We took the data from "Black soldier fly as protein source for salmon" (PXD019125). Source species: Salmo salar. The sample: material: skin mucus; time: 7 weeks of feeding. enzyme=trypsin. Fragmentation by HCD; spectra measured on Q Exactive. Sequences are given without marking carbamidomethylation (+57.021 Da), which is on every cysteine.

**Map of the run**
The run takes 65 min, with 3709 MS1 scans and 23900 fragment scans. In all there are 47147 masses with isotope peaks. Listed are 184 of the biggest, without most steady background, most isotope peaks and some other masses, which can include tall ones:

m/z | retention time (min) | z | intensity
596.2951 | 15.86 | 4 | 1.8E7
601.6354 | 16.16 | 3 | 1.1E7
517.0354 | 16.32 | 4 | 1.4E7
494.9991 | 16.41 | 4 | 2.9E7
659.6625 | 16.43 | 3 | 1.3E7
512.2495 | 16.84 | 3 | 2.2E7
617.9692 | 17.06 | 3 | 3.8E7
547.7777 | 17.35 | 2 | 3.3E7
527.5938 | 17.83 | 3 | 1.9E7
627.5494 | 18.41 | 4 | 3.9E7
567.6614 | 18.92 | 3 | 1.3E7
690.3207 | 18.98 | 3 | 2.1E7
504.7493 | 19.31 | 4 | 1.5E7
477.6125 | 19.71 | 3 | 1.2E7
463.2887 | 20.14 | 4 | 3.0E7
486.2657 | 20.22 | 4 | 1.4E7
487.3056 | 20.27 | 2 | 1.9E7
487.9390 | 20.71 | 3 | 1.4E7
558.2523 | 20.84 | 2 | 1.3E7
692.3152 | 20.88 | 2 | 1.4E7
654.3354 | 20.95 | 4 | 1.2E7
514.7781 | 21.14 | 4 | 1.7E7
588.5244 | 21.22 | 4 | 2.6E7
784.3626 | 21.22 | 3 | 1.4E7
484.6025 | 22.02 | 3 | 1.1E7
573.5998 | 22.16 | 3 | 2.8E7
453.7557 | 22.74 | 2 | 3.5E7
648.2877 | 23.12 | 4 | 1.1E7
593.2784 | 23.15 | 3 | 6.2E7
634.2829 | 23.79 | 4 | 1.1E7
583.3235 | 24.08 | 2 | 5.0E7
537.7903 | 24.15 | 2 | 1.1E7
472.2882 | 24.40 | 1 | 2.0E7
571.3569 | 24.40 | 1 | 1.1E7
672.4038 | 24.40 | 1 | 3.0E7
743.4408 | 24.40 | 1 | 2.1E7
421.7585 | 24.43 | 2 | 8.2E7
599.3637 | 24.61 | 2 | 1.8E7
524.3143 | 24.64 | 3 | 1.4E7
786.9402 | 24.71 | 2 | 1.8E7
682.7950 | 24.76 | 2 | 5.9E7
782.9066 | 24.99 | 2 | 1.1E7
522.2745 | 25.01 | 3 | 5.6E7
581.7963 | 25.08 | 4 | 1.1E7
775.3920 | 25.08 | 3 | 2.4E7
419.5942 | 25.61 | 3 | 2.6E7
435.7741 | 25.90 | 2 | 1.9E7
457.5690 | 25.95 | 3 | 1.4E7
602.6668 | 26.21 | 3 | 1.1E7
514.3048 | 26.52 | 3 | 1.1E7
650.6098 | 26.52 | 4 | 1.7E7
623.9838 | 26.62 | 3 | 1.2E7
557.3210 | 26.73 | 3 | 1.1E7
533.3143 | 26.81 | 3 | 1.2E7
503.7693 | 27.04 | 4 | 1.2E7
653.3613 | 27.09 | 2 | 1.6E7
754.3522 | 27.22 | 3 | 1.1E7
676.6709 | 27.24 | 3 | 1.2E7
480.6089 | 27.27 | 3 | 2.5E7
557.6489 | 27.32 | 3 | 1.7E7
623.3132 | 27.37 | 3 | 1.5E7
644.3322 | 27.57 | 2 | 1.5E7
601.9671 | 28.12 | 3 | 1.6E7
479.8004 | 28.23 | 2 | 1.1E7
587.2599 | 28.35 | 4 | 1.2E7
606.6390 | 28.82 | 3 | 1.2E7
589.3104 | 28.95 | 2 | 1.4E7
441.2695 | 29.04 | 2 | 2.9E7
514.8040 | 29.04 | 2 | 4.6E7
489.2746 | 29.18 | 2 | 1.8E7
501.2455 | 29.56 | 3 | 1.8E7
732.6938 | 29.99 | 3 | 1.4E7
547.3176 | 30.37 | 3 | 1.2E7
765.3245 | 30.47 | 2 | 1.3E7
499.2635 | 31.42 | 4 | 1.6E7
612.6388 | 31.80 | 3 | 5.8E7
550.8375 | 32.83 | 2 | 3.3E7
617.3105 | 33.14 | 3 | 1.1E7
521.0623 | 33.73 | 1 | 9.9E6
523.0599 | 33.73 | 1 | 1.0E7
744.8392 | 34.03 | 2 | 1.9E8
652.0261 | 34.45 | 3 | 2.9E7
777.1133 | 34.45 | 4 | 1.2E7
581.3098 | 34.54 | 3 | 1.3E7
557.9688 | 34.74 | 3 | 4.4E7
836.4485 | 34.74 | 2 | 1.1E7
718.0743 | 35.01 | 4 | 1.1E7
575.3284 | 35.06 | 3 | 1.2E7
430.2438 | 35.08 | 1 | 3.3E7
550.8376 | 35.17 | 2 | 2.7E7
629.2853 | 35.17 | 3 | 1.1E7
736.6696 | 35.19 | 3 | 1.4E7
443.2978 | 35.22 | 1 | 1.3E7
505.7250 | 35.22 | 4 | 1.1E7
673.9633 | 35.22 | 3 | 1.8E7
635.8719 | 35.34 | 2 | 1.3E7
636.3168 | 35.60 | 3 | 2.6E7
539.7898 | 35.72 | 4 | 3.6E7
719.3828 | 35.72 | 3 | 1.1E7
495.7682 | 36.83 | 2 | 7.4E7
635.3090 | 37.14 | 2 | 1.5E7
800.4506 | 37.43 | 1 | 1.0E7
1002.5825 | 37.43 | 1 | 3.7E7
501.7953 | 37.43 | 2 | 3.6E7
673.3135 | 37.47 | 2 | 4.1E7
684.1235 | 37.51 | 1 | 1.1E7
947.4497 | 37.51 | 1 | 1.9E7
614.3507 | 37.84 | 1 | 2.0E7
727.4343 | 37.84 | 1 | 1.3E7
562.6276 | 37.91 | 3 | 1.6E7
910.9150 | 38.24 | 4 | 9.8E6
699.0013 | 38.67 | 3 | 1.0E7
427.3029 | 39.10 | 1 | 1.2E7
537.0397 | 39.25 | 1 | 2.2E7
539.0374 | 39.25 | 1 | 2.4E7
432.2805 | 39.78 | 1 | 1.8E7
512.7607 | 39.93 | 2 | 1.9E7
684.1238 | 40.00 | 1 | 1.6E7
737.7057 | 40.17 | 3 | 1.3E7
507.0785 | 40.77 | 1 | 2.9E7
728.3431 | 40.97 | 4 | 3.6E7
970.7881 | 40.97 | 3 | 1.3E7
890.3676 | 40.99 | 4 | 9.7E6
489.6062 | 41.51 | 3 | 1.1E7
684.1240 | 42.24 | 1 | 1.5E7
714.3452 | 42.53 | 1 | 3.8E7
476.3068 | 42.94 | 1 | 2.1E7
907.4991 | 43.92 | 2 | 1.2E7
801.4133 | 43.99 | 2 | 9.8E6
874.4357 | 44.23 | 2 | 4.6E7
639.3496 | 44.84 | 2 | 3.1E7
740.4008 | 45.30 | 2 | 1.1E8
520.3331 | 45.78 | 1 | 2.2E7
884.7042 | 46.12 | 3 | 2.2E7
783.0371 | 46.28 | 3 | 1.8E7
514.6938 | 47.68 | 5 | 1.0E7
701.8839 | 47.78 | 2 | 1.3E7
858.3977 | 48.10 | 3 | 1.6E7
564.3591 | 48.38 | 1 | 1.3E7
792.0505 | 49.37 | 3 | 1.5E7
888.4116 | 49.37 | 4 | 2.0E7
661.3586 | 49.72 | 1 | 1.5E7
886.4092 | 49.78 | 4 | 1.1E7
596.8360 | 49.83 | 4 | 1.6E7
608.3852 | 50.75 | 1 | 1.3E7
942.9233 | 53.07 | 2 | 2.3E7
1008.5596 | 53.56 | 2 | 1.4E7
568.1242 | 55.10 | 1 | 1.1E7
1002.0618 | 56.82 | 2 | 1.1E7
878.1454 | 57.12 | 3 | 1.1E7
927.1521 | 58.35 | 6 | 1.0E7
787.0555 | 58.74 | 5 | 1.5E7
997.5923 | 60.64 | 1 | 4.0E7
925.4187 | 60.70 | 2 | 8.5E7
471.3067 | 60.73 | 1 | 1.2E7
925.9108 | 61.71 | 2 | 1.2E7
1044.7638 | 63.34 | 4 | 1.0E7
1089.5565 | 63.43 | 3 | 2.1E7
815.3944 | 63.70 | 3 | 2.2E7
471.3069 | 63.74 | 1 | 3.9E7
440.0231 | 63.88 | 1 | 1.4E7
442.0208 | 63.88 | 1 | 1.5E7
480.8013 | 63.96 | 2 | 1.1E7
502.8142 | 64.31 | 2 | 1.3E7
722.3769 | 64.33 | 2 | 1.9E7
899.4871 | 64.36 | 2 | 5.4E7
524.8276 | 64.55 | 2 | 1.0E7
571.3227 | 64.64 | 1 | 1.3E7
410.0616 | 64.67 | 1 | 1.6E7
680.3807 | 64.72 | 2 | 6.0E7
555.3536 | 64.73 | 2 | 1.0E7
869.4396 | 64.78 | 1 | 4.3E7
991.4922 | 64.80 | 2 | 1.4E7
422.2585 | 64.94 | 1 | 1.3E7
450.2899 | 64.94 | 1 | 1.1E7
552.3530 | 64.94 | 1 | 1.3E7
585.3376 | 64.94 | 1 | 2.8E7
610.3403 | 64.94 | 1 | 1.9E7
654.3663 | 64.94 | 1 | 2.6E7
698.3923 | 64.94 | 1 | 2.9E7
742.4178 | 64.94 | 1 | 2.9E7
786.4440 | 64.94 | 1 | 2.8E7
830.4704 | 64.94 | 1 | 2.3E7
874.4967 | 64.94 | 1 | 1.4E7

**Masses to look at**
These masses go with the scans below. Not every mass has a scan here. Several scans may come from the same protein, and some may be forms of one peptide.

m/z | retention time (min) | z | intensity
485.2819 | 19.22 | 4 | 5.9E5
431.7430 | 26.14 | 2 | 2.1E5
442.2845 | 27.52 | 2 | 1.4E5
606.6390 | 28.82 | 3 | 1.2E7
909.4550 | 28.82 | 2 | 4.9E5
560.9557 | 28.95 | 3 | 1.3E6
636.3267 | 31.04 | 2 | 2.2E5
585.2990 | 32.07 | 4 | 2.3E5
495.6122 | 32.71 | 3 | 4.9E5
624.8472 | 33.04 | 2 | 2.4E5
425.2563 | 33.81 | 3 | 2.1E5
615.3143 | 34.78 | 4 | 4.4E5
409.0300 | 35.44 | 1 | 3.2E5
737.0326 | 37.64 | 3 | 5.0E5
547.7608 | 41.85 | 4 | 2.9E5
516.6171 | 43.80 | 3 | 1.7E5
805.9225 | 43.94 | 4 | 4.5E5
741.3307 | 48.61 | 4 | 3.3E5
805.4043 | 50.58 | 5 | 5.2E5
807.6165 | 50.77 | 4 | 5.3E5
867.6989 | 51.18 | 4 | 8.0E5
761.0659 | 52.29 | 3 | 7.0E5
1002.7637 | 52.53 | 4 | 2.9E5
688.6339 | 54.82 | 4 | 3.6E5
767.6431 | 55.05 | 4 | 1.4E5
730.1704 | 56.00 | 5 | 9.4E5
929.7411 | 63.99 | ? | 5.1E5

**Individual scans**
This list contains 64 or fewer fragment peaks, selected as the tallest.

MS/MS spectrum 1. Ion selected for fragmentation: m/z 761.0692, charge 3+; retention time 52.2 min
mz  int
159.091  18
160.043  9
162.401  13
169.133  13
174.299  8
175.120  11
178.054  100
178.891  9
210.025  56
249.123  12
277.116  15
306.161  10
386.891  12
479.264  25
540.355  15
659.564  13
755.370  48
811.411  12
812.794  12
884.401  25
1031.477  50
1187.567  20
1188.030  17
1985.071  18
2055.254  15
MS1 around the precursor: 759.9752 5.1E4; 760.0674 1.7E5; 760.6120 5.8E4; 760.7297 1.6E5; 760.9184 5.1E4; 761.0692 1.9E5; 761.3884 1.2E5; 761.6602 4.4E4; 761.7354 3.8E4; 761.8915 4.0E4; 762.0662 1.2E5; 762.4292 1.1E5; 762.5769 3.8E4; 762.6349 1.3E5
Leading candidate: AKQIVWNGPVGVFEFENFAK selected as M+1, 85%
Explained peaks:
479.264 → y4
755.370 → y6
884.401 → y7
1031.477 → y8
1187.567 → y10
540.355 → b5
159.091 → imm. W

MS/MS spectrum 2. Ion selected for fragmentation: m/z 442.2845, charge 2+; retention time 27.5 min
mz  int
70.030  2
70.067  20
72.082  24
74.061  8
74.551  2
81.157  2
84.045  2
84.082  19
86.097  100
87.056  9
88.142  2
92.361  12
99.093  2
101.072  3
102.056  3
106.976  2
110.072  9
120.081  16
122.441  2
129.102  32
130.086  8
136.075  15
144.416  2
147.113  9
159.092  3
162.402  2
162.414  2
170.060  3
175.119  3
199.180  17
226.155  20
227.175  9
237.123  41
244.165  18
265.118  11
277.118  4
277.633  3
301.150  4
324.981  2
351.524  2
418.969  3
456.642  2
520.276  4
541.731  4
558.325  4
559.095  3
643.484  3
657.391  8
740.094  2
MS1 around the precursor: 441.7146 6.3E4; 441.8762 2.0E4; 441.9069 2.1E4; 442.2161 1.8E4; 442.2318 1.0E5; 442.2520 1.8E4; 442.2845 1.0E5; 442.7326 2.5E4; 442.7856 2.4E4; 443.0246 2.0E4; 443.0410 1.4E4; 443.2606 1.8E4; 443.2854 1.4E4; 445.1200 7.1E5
Leading candidate: ILVSNLPK, 95%
Explained peaks:
147.113 → y1
244.165 → y2
558.325 → y5
657.391 → y6
227.175 → b2
129.102 → y1-H2O
130.086 → y1-NH3
226.155 → y2-H2O
199.180 → a2
301.150 → internal-VSN
70.067 → imm. P
72.082 → imm. V
84.082 → imm. K-NH3
86.097 → imm. L/I
87.056 → imm. N

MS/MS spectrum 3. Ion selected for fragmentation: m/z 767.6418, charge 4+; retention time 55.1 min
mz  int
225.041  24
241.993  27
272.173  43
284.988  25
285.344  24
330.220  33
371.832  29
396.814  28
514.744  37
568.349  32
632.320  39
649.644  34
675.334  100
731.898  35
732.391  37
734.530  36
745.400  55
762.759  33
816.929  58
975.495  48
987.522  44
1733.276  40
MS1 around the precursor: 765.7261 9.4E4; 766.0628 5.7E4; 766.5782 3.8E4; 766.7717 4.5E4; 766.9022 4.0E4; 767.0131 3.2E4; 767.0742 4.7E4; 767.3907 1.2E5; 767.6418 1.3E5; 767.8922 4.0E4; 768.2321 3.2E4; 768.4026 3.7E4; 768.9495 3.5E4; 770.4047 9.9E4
Leading candidate: FRGFGGVRIEDDIAVTASGMELLTCVPR selected as M+1, 60%
Explained peaks:
272.173 → y2
632.320 → y5
745.400 → y6
987.522 → y8
675.334 → b12++
816.929 → b15++

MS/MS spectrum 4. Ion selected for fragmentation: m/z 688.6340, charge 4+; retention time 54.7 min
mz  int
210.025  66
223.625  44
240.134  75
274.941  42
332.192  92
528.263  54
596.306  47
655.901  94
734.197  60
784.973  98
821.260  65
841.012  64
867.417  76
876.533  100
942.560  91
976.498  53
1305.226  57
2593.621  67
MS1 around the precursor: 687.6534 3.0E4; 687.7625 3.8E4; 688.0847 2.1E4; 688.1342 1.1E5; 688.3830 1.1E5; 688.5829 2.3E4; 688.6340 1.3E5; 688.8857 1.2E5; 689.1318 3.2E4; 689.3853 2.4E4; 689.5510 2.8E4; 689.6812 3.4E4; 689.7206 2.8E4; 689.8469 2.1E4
Leading candidate: KELDYFAMALEKPARPFLAILGGAK selected as M+2, 60%
Explained peaks:
332.192 → y4
655.901 → y13++
841.012 → y16++
876.533 → y17++
867.417 → b7
240.134 → b2-H2O

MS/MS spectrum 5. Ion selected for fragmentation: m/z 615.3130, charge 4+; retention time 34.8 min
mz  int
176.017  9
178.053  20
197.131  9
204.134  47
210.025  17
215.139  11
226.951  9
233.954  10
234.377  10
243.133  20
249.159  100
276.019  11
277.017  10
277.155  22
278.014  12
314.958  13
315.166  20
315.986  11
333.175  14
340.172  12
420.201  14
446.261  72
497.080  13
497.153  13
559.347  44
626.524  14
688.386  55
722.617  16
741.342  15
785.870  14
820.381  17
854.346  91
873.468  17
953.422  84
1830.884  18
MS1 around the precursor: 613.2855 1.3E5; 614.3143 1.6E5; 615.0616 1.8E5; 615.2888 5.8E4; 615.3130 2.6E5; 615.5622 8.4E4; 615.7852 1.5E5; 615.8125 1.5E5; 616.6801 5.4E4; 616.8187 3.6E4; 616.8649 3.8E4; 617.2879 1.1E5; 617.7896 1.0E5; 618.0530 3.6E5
Leading candidate: WGTEDKVSHVSTGGGASLELLEGK selected as M+1, 60%
Explained peaks:
204.134 → y2
333.175 → y3
446.261 → y4
559.347 → y5
688.386 → y6
315.166 → y3-H2O
741.342 → b15-NH3++
820.381 → b17-NH3++

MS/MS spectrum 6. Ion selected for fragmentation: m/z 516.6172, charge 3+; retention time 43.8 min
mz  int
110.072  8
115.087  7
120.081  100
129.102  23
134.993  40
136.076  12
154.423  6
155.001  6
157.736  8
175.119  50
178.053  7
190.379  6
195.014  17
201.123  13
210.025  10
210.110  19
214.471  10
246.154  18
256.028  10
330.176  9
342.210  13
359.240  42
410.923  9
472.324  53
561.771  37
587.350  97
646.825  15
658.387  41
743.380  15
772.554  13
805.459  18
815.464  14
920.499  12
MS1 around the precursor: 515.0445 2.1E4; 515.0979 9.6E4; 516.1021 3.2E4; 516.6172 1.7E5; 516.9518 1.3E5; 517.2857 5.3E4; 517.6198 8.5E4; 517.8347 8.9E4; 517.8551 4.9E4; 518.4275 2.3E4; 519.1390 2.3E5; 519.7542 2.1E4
Leading candidate: VKACGLNFADLLAR, 99%
Explained peaks:
175.119 → y1
246.154 → y2
359.240 → y3
472.324 → y4
587.350 → y5
658.387 → y6
805.459 → y7
743.380 → b7
342.210 → y3-NH3
120.081 → imm. F

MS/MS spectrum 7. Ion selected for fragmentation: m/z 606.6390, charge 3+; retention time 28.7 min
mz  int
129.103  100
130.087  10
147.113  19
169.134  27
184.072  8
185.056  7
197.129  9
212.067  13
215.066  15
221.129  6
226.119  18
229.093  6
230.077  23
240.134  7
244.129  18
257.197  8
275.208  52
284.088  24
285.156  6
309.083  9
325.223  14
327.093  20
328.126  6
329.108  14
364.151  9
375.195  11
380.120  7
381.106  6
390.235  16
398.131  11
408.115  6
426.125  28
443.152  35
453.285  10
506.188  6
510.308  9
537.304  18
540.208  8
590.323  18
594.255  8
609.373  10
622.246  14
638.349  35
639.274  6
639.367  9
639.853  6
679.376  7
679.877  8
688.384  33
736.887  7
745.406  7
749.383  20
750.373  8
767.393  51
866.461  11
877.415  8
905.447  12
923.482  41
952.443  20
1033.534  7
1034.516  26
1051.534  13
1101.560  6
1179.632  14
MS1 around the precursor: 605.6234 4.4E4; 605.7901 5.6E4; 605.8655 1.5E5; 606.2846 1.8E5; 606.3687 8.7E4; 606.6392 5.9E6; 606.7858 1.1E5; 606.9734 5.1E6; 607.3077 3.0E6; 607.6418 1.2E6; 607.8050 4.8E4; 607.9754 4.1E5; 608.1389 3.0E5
Leading candidate: [+42.0106]-GDNNPVKQGVETFDKK, 99%
Explained peaks:
147.113 → y1
275.208 → y2
390.235 → y3
537.304 → y4
638.349 → y5
767.393 → y6
866.461 → y7
923.482 → y8
1179.632 → y10
590.323 → y10++
639.853 → y11++
688.384 → y12++
745.406 → y13++
215.066 → b2
329.108 → b3
443.152 → b4
540.208 → b5
639.274 → b6
952.443 → b9
129.103 → y1-H2O
130.087 → y1-NH3
257.197 → y2-H2O
749.383 → y6-H2O
750.373 → y6-NH3
375.195 → y6-H2O++
1033.534 → y9-H2O
1034.516 → y9-NH3
679.376 → y12-H2O++
679.877 → y12-NH3++
736.887 → y13-NH3++
426.125 → b4-NH3
622.246 → b6-NH3
877.415 → b8-H2O
169.134 → internal-PV-CO
197.129 → internal-PV
229.093 → internal-NN
230.077 → internal-DN
244.129 → internal-DK
285.156 → internal-QGV
325.223 → internal-PVK
364.151 → internal-TFD
453.285 → internal-PVKQ
609.373 → internal-PVKQGV

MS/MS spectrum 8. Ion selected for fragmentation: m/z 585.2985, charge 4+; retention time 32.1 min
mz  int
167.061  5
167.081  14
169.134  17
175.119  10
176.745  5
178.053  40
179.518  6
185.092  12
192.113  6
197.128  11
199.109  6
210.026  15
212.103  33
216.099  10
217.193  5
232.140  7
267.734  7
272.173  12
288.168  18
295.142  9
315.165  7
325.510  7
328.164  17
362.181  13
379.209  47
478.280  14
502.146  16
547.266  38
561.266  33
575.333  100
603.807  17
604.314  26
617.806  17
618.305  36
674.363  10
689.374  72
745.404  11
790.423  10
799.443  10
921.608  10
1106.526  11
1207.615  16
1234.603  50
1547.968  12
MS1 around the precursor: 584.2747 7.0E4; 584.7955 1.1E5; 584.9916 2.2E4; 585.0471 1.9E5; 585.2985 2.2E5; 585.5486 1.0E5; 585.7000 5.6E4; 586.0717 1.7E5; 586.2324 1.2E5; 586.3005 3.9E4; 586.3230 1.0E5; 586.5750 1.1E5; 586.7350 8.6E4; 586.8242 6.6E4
Leading candidate: KSIEDRDNYLPNTTNPVFGR selected as M+2, 90%
Explained peaks:
175.119 → y1
232.140 → y2
379.209 → y3
478.280 → y4
575.333 → y5
288.168 → y5++
689.374 → y6
790.423 → y7
561.266 → b9++
1234.603 → b10
617.806 → b10++
362.181 → y3-NH3
199.109 → b2-NH3
169.134 → internal-PV-CO
197.128 → internal-PV
212.103 → internal-PN
216.099 → internal-NT
618.305 → b10++ 13C

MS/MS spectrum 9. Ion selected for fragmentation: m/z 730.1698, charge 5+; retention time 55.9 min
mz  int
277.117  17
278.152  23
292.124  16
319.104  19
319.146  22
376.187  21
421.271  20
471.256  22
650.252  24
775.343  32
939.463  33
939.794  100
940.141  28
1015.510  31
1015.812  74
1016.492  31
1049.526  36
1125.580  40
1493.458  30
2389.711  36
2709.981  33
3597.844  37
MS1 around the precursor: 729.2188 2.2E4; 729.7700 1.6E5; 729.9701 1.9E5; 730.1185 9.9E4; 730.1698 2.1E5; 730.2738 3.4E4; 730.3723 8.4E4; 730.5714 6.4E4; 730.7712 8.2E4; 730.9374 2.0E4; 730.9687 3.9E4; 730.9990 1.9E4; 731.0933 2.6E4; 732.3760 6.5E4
Leading candidate: no peptide assigned

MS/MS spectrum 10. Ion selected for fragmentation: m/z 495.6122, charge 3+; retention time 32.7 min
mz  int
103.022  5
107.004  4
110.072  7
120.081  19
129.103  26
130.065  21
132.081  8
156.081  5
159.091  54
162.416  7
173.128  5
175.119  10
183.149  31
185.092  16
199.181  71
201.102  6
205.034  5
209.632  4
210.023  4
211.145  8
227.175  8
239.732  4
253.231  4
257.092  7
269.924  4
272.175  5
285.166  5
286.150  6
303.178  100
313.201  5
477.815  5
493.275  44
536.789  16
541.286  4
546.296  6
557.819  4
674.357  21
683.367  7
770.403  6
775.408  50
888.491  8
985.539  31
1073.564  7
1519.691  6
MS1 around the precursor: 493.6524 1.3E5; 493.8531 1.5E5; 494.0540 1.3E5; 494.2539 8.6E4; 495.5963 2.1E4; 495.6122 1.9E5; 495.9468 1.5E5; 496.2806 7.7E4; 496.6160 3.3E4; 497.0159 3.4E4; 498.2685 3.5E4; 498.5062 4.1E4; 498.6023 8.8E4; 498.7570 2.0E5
Leading candidate: LLWSPITQKDQR, 99%
Explained peaks:
175.119 → y1
303.178 → y2
546.296 → y4
674.357 → y5
775.408 → y6
888.491 → y7
985.539 → y8
493.275 → y8++
536.789 → y9++
227.175 → b2
285.166 → y2-H2O
286.150 → y2-NH3
199.181 → a2
183.149 → internal-PI-CO
185.092 → internal-SP
211.145 → internal-PI
159.091 → imm. W

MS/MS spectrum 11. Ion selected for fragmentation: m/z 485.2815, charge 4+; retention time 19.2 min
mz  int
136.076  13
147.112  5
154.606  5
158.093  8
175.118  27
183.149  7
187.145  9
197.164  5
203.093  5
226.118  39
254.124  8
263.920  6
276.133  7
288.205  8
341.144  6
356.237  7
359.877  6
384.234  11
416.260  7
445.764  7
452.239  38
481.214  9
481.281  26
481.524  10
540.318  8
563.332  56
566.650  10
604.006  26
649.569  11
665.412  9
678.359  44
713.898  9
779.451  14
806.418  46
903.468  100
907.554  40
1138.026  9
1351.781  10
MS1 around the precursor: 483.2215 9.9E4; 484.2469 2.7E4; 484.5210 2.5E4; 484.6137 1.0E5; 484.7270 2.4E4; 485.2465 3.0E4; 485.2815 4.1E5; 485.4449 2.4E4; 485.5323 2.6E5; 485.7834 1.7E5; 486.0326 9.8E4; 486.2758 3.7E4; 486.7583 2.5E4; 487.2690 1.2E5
Leading candidate: KLNRPLANKPQDFQIR, 99%
Explained peaks:
175.118 → y1
288.205 → y2
416.260 → y3
563.332 → y4
678.359 → y5
806.418 → y6
903.468 → y7
452.239 → y7++
713.898 → y12++
604.006 → y15+++
907.554 → b8
158.093 → y1-NH3
445.764 → b8-NH3++
226.118 → internal-PQ
276.133 → internal-FQ
341.144 → internal-PQD
384.234 → internal-LNR

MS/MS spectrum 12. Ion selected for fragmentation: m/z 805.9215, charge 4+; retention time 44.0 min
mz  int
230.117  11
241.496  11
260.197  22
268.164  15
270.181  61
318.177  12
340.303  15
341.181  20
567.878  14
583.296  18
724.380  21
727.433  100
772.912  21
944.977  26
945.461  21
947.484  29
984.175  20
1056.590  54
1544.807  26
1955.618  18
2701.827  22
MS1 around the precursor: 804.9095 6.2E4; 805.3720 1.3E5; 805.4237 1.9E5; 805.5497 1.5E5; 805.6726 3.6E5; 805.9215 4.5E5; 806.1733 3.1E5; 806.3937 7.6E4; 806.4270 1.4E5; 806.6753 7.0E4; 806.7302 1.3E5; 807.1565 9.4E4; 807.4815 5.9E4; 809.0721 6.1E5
Leading candidate: AVVLMSHLGRPDGNPMPDKFSLEPVAAELK selected as M+2, 60%
Explained peaks:
260.197 → y2
727.433 → y7
1056.590 → y10
270.181 → b3
724.380 → b14++
1544.807 → b15
772.912 → b15++
268.164 → internal-PVA
341.181 → internal-PDK

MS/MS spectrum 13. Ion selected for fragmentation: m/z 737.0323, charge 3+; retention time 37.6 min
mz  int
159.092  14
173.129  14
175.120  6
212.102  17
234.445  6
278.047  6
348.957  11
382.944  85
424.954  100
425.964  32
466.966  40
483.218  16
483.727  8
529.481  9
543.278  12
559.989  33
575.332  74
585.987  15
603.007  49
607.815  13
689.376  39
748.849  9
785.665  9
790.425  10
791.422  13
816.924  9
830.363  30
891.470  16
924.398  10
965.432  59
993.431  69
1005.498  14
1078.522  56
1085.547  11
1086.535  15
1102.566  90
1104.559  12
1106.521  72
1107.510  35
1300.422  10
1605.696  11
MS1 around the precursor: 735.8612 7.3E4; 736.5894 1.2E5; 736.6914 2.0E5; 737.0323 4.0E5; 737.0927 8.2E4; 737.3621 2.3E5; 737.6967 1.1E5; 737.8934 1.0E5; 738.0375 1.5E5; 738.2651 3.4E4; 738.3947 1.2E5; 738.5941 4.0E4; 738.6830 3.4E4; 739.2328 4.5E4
Leading candidate: SIEDRDNYLPNTTNPVFGR selected as M+1, 90%
Explained peaks:
175.120 → y1
575.332 → y5
689.376 → y6
790.425 → y7
891.470 → y8
1102.566 → y10
830.363 → b7
993.431 → b8
1106.521 → b9
1085.547 → y10-NH3
543.278 → y10-NH3++
173.129 → a2
965.432 → a8
1078.522 → a9
791.422 → y7 13C

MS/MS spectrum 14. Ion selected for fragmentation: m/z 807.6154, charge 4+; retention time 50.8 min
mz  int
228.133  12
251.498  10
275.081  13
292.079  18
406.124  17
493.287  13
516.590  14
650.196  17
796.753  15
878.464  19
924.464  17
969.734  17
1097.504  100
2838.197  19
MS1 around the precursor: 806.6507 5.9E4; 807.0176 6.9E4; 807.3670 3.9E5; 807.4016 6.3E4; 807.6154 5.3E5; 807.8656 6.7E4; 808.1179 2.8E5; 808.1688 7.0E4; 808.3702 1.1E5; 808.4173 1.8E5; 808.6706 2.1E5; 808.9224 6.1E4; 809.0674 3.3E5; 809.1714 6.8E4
Leading candidate: MCNLSMMEEVMDARPHTSDLANSLFAQK selected as M+1, 60%
Explained peaks:
878.464 → y8
292.079 → b2
406.124 → b3

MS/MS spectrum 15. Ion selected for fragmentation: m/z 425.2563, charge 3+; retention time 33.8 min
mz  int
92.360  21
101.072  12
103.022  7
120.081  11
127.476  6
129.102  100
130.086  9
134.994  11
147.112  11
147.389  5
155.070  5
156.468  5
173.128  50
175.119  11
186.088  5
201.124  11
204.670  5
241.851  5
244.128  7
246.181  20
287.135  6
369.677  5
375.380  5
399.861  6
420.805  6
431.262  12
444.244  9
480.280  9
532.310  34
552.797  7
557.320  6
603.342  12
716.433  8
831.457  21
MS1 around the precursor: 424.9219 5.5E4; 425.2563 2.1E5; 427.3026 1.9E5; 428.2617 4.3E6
Leading candidate: ISLKDLATGQVK selected as M+1, 99%
Explained peaks:
147.112 → y1
246.181 → y2
431.262 → y4
532.310 → y5
603.342 → y6
716.433 → y7
831.457 → y8
480.280 → y9++
201.124 → b2
129.102 → y1-H2O
130.086 → y1-NH3
173.128 → a2
186.088 → internal-GQ
244.128 → internal-KD
287.135 → internal-TGQ
444.244 → internal-SLKD
101.072 → imm. Q

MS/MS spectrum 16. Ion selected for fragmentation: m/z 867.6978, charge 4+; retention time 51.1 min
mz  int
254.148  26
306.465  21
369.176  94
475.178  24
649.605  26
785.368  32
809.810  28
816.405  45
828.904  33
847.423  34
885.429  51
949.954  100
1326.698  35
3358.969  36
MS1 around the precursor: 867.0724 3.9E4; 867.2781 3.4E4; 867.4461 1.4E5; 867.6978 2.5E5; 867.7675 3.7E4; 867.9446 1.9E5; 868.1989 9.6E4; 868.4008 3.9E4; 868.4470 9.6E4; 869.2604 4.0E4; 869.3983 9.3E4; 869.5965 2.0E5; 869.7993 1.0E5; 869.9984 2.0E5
Leading candidate: WGTEDKVSHVSTGGGASLELLEGKVLPGVDALSSA selected as M+1, 60%
Explained peaks:
816.405 → y9
785.368 → b16++
885.429 → b18++
949.954 → b19++
254.148 → internal-PGV
369.176 → internal-PGVD

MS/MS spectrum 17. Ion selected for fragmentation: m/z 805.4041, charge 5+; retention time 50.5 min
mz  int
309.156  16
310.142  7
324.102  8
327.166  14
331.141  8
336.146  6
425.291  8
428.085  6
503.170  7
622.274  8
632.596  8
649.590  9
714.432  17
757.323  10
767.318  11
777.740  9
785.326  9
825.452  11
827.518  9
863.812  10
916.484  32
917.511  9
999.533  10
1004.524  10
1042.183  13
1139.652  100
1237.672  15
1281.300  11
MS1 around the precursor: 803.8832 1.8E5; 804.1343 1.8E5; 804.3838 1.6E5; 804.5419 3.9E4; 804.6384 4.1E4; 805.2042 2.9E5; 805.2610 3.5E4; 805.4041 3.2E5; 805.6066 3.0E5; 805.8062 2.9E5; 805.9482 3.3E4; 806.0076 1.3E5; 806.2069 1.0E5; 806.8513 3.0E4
Leading candidate: FGSYCGLPQTYCISGINQWRDHLKPSQILQNLAR selected as M+2, 55%
Explained peaks:
714.432 → y6
827.518 → y7
1139.652 → y10
1237.672 → y21++
825.452 → y21+++
916.484 → y23+++
1004.524 → y25+++
785.326 → b7
767.318 → b7-H2O
309.156 → internal-PQT-H2O
324.102 → internal-YC
327.166 → internal-PQT
331.141 → internal-CGL

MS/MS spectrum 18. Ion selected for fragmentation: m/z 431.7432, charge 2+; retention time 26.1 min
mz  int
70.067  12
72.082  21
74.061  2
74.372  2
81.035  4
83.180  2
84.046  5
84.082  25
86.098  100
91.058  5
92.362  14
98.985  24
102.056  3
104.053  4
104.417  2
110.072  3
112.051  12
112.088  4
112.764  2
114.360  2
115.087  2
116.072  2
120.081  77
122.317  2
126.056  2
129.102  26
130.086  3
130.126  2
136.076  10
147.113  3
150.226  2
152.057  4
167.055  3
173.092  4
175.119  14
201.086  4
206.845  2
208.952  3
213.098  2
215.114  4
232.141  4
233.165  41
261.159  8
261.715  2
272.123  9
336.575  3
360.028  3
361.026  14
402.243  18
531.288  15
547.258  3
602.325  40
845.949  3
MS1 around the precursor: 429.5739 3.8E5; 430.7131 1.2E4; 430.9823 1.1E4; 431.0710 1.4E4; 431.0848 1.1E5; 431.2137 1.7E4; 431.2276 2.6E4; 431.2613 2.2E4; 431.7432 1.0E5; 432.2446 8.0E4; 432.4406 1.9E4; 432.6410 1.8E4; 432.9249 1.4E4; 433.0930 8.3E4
Leading candidate: LFAEAVGR, 95%
Explained peaks:
175.119 → y1
232.141 → y2
402.243 → y4
531.288 → y5
602.325 → y6
261.159 → b2
215.114 → y2-NH3
233.165 → a2
173.092 → internal-AE-CO
201.086 → internal-AE
272.123 → internal-AEA
72.082 → imm. V
84.046 → imm. E-H2O
86.098 → imm. L/I
102.056 → imm. E
112.088 → imm. R-NH3
120.081 → imm. F

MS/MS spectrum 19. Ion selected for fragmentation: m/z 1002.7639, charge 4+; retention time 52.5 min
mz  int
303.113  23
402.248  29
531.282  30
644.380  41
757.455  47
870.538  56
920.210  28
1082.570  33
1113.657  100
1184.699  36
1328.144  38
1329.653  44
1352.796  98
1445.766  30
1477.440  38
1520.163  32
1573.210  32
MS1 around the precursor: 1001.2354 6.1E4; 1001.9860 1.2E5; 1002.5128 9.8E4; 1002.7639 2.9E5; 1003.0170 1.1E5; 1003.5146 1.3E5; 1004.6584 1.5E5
Leading candidate: SLLGKDVHFLKDCVGPDVEQACADPAAGSVILLENLR selected as M+1, 60%
Explained peaks:
402.248 → y3
531.282 → y4
644.380 → y5
757.455 → y6
870.538 → y7
1113.657 → y10
1184.699 → y11
1352.796 → y13
1328.144 → b24++
303.113 → internal-ACA

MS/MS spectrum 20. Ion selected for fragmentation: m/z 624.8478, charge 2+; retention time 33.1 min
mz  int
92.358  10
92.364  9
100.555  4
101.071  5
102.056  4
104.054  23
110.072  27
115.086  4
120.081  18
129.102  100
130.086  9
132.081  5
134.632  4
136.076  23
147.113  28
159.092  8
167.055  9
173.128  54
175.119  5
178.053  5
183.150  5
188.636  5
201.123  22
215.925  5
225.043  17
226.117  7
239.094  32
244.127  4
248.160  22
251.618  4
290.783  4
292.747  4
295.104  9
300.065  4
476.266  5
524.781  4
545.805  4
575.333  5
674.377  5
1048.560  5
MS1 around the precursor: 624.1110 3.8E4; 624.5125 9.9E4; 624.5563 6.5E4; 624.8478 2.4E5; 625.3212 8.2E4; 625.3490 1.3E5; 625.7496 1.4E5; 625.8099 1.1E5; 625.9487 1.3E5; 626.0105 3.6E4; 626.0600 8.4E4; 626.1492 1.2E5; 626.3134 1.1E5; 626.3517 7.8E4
Leading candidate: SLMDKVVEVTK, 99%
Explained peaks:
147.113 → y1
248.160 → y2
476.266 → y4
575.333 → y5
1048.560 → y9
524.781 → y9++
201.123 → b2
129.102 → y1-H2O
130.086 → y1-NH3
173.128 → a2
104.054 → imm. M

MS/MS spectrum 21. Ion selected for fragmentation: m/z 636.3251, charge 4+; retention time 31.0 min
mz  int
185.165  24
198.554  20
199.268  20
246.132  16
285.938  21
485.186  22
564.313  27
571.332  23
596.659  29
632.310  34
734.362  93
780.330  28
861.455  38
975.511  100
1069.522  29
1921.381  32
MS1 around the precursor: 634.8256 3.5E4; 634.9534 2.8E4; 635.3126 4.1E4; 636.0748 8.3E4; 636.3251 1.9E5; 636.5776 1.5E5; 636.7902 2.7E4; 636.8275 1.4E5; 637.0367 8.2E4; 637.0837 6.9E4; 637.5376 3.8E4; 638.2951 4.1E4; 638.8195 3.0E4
Leading candidate: VIMRVDFNVPMKDHNITNNQR selected as M+1, 60%
Explained peaks:
632.310 → y5
734.362 → y12++
861.455 → b7
975.511 → b8
185.165 → a2

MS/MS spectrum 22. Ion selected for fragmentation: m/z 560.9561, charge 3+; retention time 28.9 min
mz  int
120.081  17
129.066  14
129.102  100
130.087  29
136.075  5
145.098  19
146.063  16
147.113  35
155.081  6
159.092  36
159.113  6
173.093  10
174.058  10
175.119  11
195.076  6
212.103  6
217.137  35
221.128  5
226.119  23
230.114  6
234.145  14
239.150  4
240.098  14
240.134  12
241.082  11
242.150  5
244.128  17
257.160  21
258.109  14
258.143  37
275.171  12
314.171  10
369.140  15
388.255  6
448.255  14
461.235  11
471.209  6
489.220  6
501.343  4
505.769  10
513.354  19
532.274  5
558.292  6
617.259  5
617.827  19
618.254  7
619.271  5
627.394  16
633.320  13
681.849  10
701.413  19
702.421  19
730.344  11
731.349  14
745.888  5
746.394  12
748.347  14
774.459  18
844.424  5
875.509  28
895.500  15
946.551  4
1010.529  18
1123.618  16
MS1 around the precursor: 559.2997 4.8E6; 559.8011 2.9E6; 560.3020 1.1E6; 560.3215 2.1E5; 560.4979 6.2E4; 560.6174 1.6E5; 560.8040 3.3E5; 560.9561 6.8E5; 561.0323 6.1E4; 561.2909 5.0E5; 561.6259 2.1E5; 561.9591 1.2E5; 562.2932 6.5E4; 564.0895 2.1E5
Leading candidate: ATQEQIDSFRASLSK, 90%
Explained peaks:
147.113 → y1
234.145 → y2
895.500 → y8
448.255 → y8++
1010.529 → y9
505.769 → y9++
1123.618 → y10
173.093 → b2
129.102 → y1-H2O
130.087 → y1-NH3
617.827 → y11-NH3++
681.849 → y12-H2O++
745.888 → y13-H2O++
155.081 → b2-H2O
145.098 → a2
120.081 → imm. F

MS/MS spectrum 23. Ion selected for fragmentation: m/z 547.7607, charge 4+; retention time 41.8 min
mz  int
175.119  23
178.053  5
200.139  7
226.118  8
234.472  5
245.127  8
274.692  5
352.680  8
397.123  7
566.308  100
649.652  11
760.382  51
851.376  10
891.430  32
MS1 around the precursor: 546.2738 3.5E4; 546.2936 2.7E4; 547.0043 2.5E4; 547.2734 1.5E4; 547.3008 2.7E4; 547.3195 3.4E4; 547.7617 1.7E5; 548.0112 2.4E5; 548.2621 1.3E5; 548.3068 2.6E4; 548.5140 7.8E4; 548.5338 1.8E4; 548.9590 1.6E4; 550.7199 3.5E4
Leading candidate: LGCHPQTGFADIMGHPFFR, 90%
Explained peaks:
175.119 → y1
566.308 → y4
760.382 → y6
891.430 → y7
851.376 → b8
226.118 → internal-PQ
245.127 → internal-PF

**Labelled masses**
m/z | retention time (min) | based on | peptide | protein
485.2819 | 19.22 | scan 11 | KLNRPLANKPQDFQIR | Myoferlin isoform X1 (A0A1S3NED0)
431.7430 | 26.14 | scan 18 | LFAEAVGR | PGK
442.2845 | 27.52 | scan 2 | ILVSNLPK | Interferon-induced 35 kDa protein homolog isoform X1 (A0A1S3S3E0)
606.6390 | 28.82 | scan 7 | [+42.0106]-GDNNPVKQGVETFDKK | TYBA
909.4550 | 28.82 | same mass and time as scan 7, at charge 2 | [+42.0106]-GDNNPVKQGVETFDKK | TYBA
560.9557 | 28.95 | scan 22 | ATQEQIDSFRASLSK | PGK
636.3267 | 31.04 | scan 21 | VIMRVDFNVPMKDHNITNNQR selected as M+1 (uncertain) | a variant or close relative of PGK, if the peptide is right
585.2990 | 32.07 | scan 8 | KSIEDRDNYLPNTTNPVFGR selected as M+2 | Myoferlin isoform X1 (A0A1S3NED0)
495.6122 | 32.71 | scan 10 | LLWSPITQKDQR | Myoferlin isoform X1 (A0A1S3NED0)
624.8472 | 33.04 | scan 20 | SLMDKVVEVTK | a variant or close relative of PGK
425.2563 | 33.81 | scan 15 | ISLKDLATGQVK selected as M+1 | Myoferlin isoform X1 (A0A1S3NED0)
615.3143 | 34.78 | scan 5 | WGTEDKVSHVSTGGGASLELLEGK selected as M+1 (uncertain) | PGK, if the peptide is right
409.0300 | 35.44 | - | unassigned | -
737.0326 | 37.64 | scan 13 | SIEDRDNYLPNTTNPVFGR selected as M+1 | Myoferlin isoform X1 (A0A1S3NED0)
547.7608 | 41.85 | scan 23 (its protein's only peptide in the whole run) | LGCHPQTGFADIMGHPFFR | Protein kinase C (A0A1S3R5G3) (rests on one peptide)
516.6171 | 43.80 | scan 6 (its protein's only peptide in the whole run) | VKACGLNFADLLAR | Synaptic vesicle membrane protein VAT-1 homolog (A0A1S3R7F8) (rests on one peptide)
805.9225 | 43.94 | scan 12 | AVVLMSHLGRPDGNPMPDKFSLEPVAAELK selected as M+2 (uncertain) | PGK, if the peptide is right
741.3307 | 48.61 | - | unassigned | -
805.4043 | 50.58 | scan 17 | FGSYCGLPQTYCISGINQWRDHLKPSQILQNLAR selected as M+2 (uncertain) | Myoferlin isoform X1 (A0A1S3NED0), if the peptide is right
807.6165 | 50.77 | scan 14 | MCNLSMMEEVMDARPHTSDLANSLFAQK selected as M+1 (uncertain) | Myoferlin isoform X1 (A0A1S3NED0), if the peptide is right
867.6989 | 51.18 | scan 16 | WGTEDKVSHVSTGGGASLELLEGKVLPGVDALSSA selected as M+1 (uncertain) | PGK, if the peptide is right
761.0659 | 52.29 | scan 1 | AKQIVWNGPVGVFEFENFAK selected as M+1 | PGK
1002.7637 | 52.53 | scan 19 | SLLGKDVHFLKDCVGPDVEQACADPAAGSVILLENLR selected as M+1 (uncertain) | PGK, if the peptide is right
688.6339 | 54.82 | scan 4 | KELDYFAMALEKPARPFLAILGGAK selected as M+2 (uncertain) | PGK, if the peptide is right
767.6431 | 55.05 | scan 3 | FRGFGGVRIEDDIAVTASGMELLTCVPR selected as M+1 (uncertain) | Xaa-Pro dipeptidase (A0A1S3KVJ7), if the peptide is right
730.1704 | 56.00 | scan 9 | unassigned | -
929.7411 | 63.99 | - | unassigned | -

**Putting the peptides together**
- Scans 1, 18, 20 and 22: 4 peptides of Phosphoglycerate kinase (PGK, B5X0U6) or of its close relatives. Scans 4, 5, 12, 16, 19 and 21 may belong here too.
- Scans 8, 10, 11, 13 and 15: 5 peptides of Myoferlin isoform X1 (LOC106578972, A0A1S3NED0). These scans cover residues 87-98, 183-198, 1230-1241 and 1586-1605 of its 2063 residues. Scans 14 and 17 may belong here too.